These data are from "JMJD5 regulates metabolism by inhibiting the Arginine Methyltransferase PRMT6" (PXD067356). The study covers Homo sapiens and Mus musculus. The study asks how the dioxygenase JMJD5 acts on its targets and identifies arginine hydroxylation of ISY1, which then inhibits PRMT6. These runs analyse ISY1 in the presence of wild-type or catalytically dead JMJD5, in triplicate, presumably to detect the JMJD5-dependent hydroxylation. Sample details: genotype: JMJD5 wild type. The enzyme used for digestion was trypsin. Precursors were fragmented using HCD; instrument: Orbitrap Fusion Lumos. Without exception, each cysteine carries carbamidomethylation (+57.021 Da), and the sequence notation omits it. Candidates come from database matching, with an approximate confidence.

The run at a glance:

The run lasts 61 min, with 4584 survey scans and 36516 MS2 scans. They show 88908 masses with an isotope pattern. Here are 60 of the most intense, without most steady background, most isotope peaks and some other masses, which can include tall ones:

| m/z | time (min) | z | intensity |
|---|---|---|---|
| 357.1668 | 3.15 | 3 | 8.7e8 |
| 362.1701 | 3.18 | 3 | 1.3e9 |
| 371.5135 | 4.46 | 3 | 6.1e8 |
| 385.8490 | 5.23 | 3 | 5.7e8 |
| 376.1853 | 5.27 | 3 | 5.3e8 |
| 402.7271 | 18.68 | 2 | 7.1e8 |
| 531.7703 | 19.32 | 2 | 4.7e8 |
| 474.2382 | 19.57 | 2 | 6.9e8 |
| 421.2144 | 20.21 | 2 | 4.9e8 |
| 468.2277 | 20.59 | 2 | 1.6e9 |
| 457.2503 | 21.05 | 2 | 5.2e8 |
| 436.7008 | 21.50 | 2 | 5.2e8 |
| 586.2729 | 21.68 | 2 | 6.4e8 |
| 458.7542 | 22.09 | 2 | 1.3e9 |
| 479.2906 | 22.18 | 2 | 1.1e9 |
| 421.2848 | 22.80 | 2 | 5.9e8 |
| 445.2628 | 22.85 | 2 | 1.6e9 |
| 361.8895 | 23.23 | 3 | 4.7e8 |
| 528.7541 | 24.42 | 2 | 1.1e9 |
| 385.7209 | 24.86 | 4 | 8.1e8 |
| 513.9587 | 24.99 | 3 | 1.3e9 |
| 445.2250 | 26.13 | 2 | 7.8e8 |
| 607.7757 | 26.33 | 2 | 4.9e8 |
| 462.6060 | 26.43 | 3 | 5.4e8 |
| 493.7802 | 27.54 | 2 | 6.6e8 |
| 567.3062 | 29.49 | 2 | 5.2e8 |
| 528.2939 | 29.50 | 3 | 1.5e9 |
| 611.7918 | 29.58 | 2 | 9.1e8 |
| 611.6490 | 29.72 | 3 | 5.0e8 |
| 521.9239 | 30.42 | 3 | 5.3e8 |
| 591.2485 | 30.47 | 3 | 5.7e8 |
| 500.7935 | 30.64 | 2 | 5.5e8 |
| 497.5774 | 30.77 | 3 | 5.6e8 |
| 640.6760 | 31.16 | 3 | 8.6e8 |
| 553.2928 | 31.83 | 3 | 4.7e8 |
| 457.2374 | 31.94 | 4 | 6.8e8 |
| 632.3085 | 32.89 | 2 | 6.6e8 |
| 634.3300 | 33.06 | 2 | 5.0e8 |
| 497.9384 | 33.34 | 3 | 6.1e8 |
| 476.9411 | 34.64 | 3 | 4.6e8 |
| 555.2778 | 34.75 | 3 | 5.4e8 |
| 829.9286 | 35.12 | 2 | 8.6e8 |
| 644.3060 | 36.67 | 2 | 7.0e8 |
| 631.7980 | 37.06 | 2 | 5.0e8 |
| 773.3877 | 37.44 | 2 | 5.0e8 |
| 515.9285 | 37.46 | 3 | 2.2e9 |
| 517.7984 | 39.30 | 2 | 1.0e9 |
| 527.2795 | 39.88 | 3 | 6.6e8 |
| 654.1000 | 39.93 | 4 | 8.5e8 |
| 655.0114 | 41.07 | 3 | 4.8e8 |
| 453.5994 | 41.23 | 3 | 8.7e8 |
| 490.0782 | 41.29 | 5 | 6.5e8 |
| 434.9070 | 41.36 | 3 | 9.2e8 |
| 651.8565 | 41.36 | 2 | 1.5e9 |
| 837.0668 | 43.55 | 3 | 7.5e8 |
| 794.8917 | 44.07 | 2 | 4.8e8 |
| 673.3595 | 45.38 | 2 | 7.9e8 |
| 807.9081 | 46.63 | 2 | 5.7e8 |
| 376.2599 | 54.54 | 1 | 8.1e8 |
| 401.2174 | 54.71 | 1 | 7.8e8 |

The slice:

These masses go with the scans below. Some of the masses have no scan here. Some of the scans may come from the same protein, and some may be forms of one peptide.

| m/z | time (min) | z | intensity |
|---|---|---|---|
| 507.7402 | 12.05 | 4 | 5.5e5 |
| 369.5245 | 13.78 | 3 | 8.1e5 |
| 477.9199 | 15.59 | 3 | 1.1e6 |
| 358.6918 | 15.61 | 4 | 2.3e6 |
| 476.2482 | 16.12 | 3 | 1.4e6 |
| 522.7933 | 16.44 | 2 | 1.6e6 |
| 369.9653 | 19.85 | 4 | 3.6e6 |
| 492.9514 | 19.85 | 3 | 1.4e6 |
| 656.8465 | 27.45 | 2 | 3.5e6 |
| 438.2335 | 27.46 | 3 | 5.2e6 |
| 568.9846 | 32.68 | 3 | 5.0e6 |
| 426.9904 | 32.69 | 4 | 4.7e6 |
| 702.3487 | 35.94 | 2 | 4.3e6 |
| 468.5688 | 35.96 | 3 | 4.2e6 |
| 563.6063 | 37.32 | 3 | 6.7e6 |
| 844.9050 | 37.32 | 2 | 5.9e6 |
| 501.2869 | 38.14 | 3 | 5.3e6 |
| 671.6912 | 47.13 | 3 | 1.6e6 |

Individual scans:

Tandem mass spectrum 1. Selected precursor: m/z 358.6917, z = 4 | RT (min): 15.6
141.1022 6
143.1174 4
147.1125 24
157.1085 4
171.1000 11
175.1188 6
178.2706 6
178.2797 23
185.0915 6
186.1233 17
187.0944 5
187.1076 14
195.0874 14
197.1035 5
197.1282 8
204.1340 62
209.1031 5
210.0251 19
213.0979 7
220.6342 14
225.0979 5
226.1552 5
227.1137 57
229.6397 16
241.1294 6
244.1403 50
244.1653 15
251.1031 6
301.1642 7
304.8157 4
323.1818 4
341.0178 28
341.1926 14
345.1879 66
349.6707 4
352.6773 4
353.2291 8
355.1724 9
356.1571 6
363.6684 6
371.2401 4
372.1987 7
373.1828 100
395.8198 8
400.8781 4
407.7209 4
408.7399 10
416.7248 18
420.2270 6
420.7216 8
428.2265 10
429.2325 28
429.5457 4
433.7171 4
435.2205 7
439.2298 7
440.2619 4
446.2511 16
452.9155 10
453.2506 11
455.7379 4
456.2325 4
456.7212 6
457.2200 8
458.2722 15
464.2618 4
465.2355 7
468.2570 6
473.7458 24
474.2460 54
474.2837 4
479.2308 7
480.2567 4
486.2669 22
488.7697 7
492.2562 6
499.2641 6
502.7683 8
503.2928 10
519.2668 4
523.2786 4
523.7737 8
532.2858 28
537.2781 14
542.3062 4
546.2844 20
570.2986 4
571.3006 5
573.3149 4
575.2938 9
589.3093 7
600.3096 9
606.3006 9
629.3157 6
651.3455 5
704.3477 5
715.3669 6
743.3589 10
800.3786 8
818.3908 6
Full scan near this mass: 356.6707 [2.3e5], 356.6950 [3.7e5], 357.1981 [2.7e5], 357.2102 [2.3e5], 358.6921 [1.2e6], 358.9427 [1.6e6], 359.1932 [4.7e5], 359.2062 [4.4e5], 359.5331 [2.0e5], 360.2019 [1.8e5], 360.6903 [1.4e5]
Match: SRELNTRFSHGK
Probability: 0.99
From: GPALPP motifs-containing protein 1 (GPALPP1, Q8IXQ4)
Ion assignments: 147.1125 = y1; 204.1340 = y2; 341.1926 = y3; 171.1000 = y3 2+; 428.2265 = y4; 575.2938 = y5; 416.7248 = y7 2+; 473.7458 = y8 2+; 244.1403 = b2; 373.1828 = b3; 187.0944 = b3 2+; 486.2669 = b4; 600.3096 = b5; 429.2325 = b7 2+; 502.7683 = b8 2+; 546.2844 = b9 2+; 186.1233 = y2-H2O; 187.1076 = y2-NH3; 323.1818 = y3-H2O; 407.7209 = y7-H2O 2+; 465.2355 = y8-NH3 2+; 227.1137 = b2-NH3; 355.1724 = b3-H2O; 356.1571 = b3-NH3; 468.2570 = b4-H2O; 420.2270 = b7-H2O 2+; 420.7216 = b7-NH3 2+; 537.2781 = b9-H2O 2+; 606.3006 = b10-NH3 2+; 345.1879 = a3; 458.2722 = a4; 195.0874 = int. HG; 197.1035 = int. SH-CO; 225.0979 = int. SH; 372.1987 = int. NTR; 492.2562 = int. TRFS; 519.2668 = int. NTRF

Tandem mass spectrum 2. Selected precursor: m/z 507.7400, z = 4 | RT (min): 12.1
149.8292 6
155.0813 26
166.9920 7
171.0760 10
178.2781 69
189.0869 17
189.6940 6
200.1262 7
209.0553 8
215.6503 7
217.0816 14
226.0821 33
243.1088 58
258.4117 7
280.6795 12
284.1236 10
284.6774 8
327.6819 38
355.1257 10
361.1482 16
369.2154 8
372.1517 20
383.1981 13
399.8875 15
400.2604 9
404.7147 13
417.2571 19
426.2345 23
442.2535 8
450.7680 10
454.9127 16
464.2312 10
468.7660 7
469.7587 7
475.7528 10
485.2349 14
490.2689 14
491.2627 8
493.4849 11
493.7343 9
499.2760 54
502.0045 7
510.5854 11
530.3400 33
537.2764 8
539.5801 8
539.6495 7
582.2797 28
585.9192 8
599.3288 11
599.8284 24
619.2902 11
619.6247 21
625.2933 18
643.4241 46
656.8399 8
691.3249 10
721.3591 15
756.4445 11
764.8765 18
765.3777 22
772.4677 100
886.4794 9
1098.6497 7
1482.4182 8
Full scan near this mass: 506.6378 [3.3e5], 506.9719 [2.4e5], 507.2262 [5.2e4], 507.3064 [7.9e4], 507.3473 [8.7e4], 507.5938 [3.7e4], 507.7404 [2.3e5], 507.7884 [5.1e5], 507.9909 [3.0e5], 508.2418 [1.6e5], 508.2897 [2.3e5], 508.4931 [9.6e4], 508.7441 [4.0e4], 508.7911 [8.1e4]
Match: GPESESEDHRASGEVRTGK
Probability: 0.90
From: DNA-dependent protein kinase catalytic subunit (PRKDC, P78527)
Ion assignments: 280.6795 = y5 2+; 599.3288 = y11 2+; 399.8875 = y11 3+; 656.8399 = y12 2+; 721.3591 = y13 2+; 764.8765 = y14 2+; 582.2797 = y16 3+; 625.2933 = y17 3+; 493.4849 = y18 4+; 155.0813 = b2; 284.1236 = b3; 886.4794 = y9-H2O; 493.7343 = y18 4+ isotope; 765.3777 = y14 2+ isotope

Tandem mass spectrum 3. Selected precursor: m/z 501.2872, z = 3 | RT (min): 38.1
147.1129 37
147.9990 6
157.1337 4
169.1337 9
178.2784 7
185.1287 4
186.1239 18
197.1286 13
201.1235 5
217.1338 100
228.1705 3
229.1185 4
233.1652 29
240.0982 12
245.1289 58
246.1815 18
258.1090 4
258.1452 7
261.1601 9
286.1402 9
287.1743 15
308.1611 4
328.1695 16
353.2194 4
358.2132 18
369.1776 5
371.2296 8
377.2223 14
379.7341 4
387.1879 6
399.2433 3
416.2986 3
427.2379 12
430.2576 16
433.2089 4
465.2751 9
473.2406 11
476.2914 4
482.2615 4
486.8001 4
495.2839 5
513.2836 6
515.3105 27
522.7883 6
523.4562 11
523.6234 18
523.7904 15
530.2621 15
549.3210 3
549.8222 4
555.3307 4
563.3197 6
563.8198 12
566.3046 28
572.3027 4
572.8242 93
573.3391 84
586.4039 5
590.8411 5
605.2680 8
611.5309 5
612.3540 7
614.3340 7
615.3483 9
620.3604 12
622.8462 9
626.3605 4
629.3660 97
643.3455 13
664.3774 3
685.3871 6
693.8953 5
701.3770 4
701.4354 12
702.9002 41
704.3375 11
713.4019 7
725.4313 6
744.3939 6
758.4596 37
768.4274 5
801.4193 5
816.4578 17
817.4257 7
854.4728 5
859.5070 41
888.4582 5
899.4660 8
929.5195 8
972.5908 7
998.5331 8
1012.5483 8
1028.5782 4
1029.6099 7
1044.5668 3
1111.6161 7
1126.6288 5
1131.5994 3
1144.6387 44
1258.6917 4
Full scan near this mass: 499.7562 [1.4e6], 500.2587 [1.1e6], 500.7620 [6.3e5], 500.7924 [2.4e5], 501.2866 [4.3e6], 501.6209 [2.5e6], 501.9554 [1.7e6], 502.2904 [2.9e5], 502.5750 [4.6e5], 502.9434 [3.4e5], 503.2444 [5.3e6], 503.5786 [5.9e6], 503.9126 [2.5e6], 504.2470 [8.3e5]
Match: unknown
A peptide near this m/z would explain some peaks: EQISDIDDAVRKL (3+, m/z 501.27): 258.1090 = b2; 416.2986 = y3; 586.4039 = y5; 701.4354 = y6; 816.4578 = y7; 1044.5668 = y9; 1131.5994 = y10

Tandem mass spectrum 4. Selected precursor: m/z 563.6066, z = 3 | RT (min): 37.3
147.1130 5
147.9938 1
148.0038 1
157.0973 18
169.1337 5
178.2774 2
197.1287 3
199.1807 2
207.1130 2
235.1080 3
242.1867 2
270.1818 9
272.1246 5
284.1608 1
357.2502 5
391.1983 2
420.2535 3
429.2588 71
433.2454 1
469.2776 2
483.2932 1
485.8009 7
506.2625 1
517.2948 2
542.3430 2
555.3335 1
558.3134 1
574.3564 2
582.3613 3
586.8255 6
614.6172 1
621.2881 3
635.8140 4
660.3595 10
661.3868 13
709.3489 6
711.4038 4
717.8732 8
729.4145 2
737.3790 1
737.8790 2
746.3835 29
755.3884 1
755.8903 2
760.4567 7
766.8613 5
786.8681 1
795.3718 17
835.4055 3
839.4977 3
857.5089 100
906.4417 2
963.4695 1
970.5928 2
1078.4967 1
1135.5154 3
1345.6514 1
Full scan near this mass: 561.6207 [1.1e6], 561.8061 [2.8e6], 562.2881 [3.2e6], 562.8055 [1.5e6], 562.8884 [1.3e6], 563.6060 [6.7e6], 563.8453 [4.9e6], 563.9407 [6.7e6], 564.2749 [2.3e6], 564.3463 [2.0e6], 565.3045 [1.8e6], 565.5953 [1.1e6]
Match: VGDFGLAREYGS[Phospho]PLK
Probability: 0.95
From: Cyclin-dependent kinase 11B (CDK11B, P21127) (or a close relative)
Ion assignments: 147.1130 = y1; 357.2502 = y3; 635.8140 = y11 2+; 709.3489 = y12 2+; 766.8613 = y13 2+; 795.3718 = y14 2+; 157.0973 = b2; 272.1246 = b3; 242.1867 = y2-H2O; 483.2932 = y5-H3PO4; 558.3134 = y10-H3PO4 2+; 586.8255 = y11-H3PO4 2+; 660.3595 = y12-H3PO4 2+; 717.8732 = y13-H3PO4 2+; 746.3835 = y14-H3PO4 2+

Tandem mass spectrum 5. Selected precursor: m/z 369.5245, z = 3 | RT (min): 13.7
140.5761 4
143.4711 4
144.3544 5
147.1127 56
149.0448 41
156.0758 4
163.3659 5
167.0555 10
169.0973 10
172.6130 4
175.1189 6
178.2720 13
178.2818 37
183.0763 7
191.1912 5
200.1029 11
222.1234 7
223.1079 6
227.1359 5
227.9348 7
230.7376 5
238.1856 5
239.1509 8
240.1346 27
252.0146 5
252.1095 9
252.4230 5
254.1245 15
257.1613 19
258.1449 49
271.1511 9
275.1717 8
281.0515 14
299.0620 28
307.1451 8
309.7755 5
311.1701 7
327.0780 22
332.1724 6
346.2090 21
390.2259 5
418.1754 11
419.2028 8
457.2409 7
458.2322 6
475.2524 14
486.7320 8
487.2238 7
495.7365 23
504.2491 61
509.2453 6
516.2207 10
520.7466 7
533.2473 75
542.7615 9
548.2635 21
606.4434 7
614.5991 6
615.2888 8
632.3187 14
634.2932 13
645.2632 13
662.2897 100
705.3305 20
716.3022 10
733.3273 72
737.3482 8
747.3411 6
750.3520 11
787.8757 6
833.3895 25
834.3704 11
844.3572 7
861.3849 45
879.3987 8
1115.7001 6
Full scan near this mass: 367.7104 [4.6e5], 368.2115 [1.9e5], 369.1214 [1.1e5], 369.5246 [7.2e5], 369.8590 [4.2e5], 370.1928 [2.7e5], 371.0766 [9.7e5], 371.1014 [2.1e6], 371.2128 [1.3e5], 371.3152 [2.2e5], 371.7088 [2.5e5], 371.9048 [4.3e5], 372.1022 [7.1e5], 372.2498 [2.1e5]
Match: VNRFDEAQK
Probability: 0.99
From: GPALPP motifs-containing protein 1 (GPALPP1, Q8IXQ4)
Ion assignments: 147.1127 = y1; 275.1717 = y2; 346.2090 = y3; 475.2524 = y4; 737.3482 = y6; 504.2491 = y8 2+; 632.3187 = b5; 257.1613 = y2-H2O; 258.1449 = y2-NH3; 457.2409 = y4-H2O; 495.7365 = y8-NH3 2+; 615.2888 = b5-NH3; 419.2028 = int. RFD; 533.2473 = int. NRFD

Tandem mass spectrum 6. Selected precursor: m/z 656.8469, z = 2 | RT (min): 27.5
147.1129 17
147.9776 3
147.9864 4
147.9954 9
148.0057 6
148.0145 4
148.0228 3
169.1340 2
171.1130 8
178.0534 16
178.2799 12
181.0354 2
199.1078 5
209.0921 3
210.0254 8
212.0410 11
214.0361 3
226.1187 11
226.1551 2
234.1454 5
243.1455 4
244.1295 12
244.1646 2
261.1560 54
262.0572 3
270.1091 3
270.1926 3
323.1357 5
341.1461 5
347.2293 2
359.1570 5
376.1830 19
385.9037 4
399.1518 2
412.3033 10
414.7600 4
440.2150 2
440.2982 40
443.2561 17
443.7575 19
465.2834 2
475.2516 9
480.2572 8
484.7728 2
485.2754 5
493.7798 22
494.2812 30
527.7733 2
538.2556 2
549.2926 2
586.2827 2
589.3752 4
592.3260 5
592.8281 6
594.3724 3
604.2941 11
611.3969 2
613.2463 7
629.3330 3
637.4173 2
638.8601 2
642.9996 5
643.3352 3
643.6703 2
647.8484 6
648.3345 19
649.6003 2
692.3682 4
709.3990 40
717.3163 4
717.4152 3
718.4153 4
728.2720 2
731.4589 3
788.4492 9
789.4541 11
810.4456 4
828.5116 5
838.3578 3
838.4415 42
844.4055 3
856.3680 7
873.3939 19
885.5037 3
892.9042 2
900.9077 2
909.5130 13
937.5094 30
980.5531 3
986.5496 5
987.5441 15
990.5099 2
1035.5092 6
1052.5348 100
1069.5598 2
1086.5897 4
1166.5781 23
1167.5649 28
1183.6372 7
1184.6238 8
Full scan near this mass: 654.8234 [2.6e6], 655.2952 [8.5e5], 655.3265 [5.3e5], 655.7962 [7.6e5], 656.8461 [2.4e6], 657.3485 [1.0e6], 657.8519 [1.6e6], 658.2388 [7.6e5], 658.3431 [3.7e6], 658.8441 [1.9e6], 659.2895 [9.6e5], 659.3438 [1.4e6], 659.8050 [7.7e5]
Match: RLGLPGDEVDNK
Probability: 0.99
From: DNA-dependent protein kinase catalytic subunit (PRKDC, P78527)
Ion assignments: 147.1129 = y1; 261.1560 = y2; 376.1830 = y3; 475.2516 = y4; 604.2941 = y5; 873.3939 = y8; 270.1926 = b2; 440.2982 = b4; 594.3724 = b6; 709.3990 = b7; 838.4415 = b8; 937.5094 = b9; 1052.5348 = b10; 1166.5781 = b11; 243.1455 = y2-H2O; 244.1295 = y2-NH3; 359.1570 = y3-NH3; 586.2827 = y5-H2O; 856.3680 = y8-NH3; 692.3682 = b7-NH3; 1035.5092 = b10-NH3; 412.3033 = a4; 810.4456 = a8; 909.5130 = a9; 648.3345 = prec-NH3 2+; 171.1130 = int. LG; 270.1091 = int. PGD; 399.1518 = int. PGDE; 613.2463 = int. PGDEVD

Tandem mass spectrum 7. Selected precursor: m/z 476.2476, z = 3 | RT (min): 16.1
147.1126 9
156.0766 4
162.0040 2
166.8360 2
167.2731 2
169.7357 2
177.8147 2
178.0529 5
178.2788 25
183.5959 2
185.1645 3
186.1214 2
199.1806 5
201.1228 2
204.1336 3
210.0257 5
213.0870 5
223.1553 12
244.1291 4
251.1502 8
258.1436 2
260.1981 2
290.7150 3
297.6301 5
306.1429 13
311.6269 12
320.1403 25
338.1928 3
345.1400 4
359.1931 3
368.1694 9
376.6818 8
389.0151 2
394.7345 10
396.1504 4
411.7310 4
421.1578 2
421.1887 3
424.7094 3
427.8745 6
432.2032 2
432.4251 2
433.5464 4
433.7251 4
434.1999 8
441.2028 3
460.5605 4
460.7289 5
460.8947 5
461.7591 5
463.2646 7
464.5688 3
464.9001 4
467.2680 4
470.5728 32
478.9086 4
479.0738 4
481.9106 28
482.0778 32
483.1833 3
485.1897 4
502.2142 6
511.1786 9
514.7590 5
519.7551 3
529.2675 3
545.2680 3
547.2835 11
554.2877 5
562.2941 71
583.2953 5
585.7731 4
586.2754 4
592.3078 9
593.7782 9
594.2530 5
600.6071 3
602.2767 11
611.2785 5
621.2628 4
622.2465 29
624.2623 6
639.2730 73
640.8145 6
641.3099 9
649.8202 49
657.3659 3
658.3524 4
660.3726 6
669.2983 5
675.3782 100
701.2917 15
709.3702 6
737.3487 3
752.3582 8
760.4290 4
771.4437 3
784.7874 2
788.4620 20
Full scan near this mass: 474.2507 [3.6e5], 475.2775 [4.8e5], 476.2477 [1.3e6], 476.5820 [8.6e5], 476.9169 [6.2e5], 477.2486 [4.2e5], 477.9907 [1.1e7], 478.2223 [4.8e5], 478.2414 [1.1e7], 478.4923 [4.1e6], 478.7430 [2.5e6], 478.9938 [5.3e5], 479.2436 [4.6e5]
Match: KDEEHILSGRDK
Probability: 0.99
From: GPALPP motifs-containing protein 1 (GPALPP1, Q8IXQ4)
Ion assignments: 147.1126 = y1; 562.2941 = y5; 675.3782 = y6; 338.1928 = y6 2+; 788.4620 = y7; 394.7345 = y7 2+; 463.2646 = y8 2+; 592.3078 = y10 2+; 649.8202 = y11 2+; 433.5464 = y11 3+; 244.1291 = b2; 502.2142 = b4; 639.2730 = b5; 320.1403 = b5 2+; 752.3582 = b6; 376.6818 = b6 2+; 583.2953 = b10 2+; 640.8145 = b11 2+; 545.2680 = y5-NH3; 657.3659 = y6-H2O; 658.3524 = y6-NH3; 641.3099 = y11-NH3 2+; 485.1897 = b4-NH3; 621.2628 = b5-H2O; 622.2465 = b5-NH3; 311.6269 = b5-NH3 2+; 368.1694 = b6-NH3 2+; 424.7094 = b7-NH3 2+; 611.2785 = a5; 470.5728 = prec-NH3 3+; 201.1228 = int. LS; 223.1553 = int. HI-CO; 251.1502 = int. HI; 258.1436 = int. LSG; 396.1504 = int. EEH; 511.1786 = int. DEEH

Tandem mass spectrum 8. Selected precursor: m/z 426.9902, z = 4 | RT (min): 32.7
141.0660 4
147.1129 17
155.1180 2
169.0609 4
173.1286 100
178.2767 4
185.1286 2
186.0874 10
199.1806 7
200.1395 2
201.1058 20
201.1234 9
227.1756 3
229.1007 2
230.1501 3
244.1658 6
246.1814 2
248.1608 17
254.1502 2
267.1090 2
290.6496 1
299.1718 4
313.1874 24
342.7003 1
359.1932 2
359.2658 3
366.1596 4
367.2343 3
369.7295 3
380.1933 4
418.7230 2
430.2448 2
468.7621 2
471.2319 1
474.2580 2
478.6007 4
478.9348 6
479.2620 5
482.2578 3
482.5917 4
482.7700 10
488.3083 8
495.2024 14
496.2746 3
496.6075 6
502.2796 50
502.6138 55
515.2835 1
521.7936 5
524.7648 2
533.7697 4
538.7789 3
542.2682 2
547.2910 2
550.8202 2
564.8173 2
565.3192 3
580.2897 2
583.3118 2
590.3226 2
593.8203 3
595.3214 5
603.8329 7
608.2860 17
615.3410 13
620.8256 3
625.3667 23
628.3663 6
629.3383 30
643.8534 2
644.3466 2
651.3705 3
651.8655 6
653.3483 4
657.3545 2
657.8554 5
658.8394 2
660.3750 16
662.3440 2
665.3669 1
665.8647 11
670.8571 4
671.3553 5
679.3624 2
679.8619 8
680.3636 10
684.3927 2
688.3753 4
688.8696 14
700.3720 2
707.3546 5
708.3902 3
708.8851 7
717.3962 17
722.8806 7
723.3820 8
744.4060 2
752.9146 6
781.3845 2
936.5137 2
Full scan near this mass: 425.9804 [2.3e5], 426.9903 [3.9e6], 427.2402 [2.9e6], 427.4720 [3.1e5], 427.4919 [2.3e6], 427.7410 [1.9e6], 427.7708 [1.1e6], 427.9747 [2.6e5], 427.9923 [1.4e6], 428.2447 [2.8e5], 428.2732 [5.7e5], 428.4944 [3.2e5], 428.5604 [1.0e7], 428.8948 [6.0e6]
Match: SIANLIERRQFETK
Probability: 0.99
From: DNA-directed RNA polymerase III subunit RPC3 (POLR3C, Q9BUI4)
Ion assignments: 147.1129 = y1; 248.1608 = y2; 482.7700 = y7 2+; 547.2910 = y8 2+; 603.8329 = y9 2+; 660.3750 = y10 2+; 717.3962 = y11 2+; 478.6007 = y11 3+; 752.9146 = y12 2+; 502.2796 = y12 3+; 201.1234 = b2; 230.1501 = y2-H2O; 359.1932 = y3-H2O; 474.2580 = y7-NH3 2+; 538.7789 = y8-NH3 2+; 595.3214 = y9-NH3 2+; 651.3705 = y10-H2O 2+; 651.8655 = y10-NH3 2+; 708.3902 = y11-H2O 2+; 708.8851 = y11-NH3 2+; 744.4060 = y12-NH3 2+; 254.1502 = b3-H2O; 482.2578 = b5-NH3; 173.1286 = a2; 244.1658 = a3; 185.1286 = int. IA; 186.0874 = int. AN; 199.1806 = int. LI-CO; 227.1756 = int. LI; 299.1718 = int. IAN; 478.9348 = y11 3+ isotope; 502.6138 = y12 3+ isotope

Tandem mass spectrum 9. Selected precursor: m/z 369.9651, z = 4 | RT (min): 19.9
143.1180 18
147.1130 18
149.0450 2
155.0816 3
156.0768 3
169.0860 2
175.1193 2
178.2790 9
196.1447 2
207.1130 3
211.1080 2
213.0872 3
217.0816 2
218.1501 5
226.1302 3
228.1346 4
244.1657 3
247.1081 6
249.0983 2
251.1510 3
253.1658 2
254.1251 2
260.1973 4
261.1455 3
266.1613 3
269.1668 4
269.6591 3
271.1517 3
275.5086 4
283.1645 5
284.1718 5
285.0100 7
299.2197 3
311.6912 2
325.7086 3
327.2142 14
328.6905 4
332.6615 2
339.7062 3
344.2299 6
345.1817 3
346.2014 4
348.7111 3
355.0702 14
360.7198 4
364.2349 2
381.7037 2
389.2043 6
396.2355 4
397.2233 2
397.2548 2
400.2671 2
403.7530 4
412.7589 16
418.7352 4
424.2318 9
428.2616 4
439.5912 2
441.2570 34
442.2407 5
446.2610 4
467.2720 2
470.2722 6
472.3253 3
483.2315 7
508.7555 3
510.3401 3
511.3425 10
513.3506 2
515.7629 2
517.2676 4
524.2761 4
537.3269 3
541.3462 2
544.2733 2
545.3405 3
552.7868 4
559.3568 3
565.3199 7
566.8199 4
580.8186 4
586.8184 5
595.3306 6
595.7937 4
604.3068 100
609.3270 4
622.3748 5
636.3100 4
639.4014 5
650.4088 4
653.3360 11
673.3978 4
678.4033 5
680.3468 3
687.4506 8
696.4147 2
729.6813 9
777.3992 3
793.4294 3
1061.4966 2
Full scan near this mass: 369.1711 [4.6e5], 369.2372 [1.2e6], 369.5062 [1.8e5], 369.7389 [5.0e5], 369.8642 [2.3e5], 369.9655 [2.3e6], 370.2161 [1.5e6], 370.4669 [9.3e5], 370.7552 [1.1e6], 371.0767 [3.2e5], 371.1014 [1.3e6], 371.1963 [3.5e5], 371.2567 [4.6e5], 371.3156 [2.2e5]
Match: GIRNPDHSRALIK
Probability: 0.99
From: E3 SUMO-protein ligase PIAS1 (PIAS1, O75925) (or a close relative)
Ion assignments: 147.1130 = y1; 260.1973 = y2; 687.4506 = y6; 344.2299 = y6 2+; 412.7589 = y7 2+; 275.5086 = y7 3+; 470.2722 = y8 2+; 346.2014 = y9 3+; 327.2142 = b3; 441.2570 = b4; 269.6591 = b5 2+; 653.3360 = b6; 517.2676 = b9 2+; 345.1817 = b9 3+; 552.7868 = b10 2+; 609.3270 = b11 2+; 403.7530 = y7-H2O 2+; 566.8199 = y10-H2O 2+; 424.2318 = b4-NH3; 261.1455 = b5-NH3 2+; 636.3100 = b6-NH3; 508.7555 = b9-NH3 2+; 544.2733 = b10-NH3 2+; 143.1180 = a2; 299.2197 = a3; 428.2616 = int. SRAL; 483.2315 = int. RNPD

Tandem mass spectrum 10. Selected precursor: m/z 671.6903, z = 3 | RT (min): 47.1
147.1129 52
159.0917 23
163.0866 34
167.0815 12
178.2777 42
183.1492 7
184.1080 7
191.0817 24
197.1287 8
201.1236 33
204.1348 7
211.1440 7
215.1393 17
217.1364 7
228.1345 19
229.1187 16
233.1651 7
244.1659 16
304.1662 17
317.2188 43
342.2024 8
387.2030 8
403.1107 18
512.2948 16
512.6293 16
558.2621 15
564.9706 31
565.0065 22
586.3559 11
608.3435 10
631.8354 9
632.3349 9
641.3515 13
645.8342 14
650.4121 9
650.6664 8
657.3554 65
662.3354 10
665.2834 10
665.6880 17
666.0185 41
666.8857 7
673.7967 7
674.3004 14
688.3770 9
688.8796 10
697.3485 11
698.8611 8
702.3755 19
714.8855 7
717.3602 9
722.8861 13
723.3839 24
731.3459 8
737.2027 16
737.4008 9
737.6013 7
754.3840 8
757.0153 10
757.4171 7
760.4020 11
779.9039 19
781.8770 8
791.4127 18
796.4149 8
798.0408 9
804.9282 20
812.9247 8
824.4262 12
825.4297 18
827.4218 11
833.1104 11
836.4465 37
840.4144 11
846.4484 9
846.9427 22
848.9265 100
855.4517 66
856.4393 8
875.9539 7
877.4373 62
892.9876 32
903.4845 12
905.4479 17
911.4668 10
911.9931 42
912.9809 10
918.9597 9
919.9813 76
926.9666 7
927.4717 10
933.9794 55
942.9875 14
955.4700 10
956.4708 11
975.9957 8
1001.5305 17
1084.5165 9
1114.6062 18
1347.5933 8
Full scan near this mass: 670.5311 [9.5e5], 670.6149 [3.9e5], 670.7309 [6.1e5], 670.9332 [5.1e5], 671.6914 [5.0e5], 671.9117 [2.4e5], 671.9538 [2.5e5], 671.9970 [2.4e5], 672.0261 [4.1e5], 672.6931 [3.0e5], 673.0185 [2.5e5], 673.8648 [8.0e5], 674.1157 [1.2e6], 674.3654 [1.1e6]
Match: [Carbamyl]-FLTYFPGRRISAEDGLK
Probability: 0.90
From: Cyclin-dependent kinase 11B (CDK11B, P21127) (or a close relative)
Ion assignments: 147.1129 = y1; 317.2188 = y3; 804.9282 = y14 2+; 855.4517 = y15 2+; 911.9931 = y16 2+; 191.0817 = b1; 304.1662 = b2; 791.4127 = b13 2+; 848.9265 = b14 2+; 877.4373 = b15 2+; 933.9794 = b16 2+; 641.3515 = y12-NH3 2+; 714.8855 = y13-NH3 2+; 796.4149 = y14-NH3 2+; 846.4484 = y15-H2O 2+; 846.9427 = y15-NH3 2+; 903.4845 = y16-NH3 2+; 387.2030 = b3-H2O; 840.4144 = b14-NH3 2+; 163.0866 = a1; 665.6880 = prec-H2O 3+; 666.0185 = prec-NH3 3+

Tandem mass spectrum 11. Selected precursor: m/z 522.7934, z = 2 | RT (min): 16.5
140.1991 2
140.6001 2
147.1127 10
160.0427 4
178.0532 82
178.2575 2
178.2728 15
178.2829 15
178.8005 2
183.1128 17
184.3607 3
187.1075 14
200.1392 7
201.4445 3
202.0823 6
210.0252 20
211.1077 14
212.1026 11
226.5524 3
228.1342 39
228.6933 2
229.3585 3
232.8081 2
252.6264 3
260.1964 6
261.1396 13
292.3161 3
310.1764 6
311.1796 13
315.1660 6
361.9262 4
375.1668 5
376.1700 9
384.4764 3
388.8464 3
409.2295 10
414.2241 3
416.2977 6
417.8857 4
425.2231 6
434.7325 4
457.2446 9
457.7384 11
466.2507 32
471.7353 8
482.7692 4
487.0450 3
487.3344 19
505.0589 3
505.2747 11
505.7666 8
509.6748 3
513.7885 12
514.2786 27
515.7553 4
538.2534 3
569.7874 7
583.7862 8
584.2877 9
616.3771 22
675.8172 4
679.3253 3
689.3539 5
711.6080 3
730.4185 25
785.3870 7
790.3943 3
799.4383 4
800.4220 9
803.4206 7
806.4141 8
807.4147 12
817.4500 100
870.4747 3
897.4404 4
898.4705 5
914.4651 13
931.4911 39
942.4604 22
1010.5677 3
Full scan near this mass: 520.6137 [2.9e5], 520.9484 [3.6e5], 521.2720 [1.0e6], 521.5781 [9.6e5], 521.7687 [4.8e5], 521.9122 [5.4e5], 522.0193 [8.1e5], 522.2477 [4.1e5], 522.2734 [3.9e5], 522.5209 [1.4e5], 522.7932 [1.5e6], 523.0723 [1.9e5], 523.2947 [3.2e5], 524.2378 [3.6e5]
Match: LNSNEARLK
Probability: 0.99
From: DNA-dependent protein kinase catalytic subunit (PRKDC, P78527)
Ion assignments: 147.1127 = y1; 260.1964 = y2; 416.2977 = y3; 487.3344 = y4; 616.3771 = y5; 730.4185 = y6; 817.4500 = y7; 409.2295 = y7 2+; 931.4911 = y8; 466.2507 = y8 2+; 228.1342 = b2; 315.1660 = b3; 785.3870 = b7; 898.4705 = b8; 799.4383 = y7-H2O; 800.4220 = y7-NH3; 914.4651 = y8-NH3; 457.2446 = y8-H2O 2+; 457.7384 = y8-NH3 2+; 211.1077 = b2-NH3; 200.1392 = a2; 870.4747 = a8; 513.7885 = prec-H2O 2+; 514.2786 = prec-NH3 2+; 202.0823 = int. NS

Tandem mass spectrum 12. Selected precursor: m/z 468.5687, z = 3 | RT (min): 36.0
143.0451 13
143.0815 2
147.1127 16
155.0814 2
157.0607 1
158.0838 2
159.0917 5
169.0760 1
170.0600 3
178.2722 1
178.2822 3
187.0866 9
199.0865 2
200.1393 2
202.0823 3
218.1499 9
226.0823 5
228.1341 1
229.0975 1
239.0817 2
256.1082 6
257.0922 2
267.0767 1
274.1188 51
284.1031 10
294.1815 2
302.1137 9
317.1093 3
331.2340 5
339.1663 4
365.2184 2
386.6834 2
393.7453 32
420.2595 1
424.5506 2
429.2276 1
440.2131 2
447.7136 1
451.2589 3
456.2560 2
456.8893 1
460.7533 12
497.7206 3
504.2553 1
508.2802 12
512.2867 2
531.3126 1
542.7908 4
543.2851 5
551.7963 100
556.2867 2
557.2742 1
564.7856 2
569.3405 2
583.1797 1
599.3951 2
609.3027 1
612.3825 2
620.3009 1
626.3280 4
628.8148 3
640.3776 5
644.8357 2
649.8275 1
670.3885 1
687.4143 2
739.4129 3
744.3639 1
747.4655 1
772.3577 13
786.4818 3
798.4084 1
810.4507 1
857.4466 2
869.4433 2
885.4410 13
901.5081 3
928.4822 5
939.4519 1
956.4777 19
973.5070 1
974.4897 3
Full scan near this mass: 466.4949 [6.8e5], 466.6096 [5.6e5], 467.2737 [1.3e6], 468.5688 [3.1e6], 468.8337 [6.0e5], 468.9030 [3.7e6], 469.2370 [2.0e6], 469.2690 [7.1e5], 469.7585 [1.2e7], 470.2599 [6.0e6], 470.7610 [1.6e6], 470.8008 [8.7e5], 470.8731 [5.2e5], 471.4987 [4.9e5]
Match: DWSNDVRAELAK
Probability: 0.99
From: DNA-dependent protein kinase catalytic subunit (PRKDC, P78527)
Ion assignments: 147.1127 = y1; 218.1499 = y2; 331.2340 = y3; 531.3126 = y5; 687.4143 = y6; 786.4818 = y7; 393.7453 = y7 2+; 901.5081 = y8; 451.2589 = y8 2+; 508.2802 = y9 2+; 551.7963 = y10 2+; 644.8357 = y11 2+; 302.1137 = b2; 200.1393 = y2-H2O; 670.3885 = y6-NH3; 542.7908 = y10-H2O 2+; 543.2851 = y10-NH3 2+; 284.1031 = b2-H2O; 274.1188 = a2; 202.0823 = int. SN; 317.1093 = int. SND; 456.2560 = int. VRAE; 159.0917 = imm. W

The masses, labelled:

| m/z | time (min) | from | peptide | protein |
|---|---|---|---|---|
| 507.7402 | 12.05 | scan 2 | GPESESEDHRASGEVRTGK | PRKDC |
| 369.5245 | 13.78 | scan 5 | VNRFDEAQK | GPALPP1 |
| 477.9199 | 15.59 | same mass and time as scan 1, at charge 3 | SRELNTRFSHGK | GPALPP1 |
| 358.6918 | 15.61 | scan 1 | SRELNTRFSHGK | GPALPP1 |
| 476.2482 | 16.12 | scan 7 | KDEEHILSGRDK | GPALPP1 |
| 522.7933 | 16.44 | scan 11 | LNSNEARLK | PRKDC |
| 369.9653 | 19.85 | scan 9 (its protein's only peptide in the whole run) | GIRNPDHSRALIK | PIAS1 (or a close relative) (rests on one peptide) |
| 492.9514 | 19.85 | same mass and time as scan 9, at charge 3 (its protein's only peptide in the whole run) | GIRNPDHSRALIK | PIAS1 (or a close relative) (rests on one peptide) |
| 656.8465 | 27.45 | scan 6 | RLGLPGDEVDNK | PRKDC |
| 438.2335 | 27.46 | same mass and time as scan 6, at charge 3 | RLGLPGDEVDNK | PRKDC |
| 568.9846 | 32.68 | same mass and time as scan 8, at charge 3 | SIANLIERRQFETK | POLR3C |
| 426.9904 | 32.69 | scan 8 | SIANLIERRQFETK | POLR3C |
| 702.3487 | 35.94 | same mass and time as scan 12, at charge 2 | DWSNDVRAELAK | PRKDC |
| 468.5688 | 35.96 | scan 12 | DWSNDVRAELAK | PRKDC |
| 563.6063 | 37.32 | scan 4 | VGDFGLAREYGS[Phospho]PLK | CDK11B (or a close relative) |
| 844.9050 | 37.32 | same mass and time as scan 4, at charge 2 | VGDFGLAREYGS[Phospho]PLK | CDK11B (or a close relative) |
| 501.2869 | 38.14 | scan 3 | not assigned | - |
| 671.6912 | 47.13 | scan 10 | [Carbamyl]-FLTYFPGRRISAEDGLK | CDK11B (or a close relative) |

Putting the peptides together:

- Scans 1, 5 and 7: 3 peptides of GPALPP motifs-containing protein 1 (GPALPP1, Q8IXQ4). These scans cover residues 247-258, 309-317 and 324-335 of its 340 residues.
- Scans 2, 6, 11 and 12: 4 peptides of DNA-dependent protein kinase catalytic subunit (PRKDC, P78527). These scans cover residues 500-518, 2704-2715, 3456-3464 and 3587-3598 of its 4128 residues.
- Scans 4 and 10: 2 peptides of Cyclin-dependent kinase 11B (CDK11B, P21127). These scans cover residues 578-592 and 703-719 of its 795 residues. Each could also come from a close relative.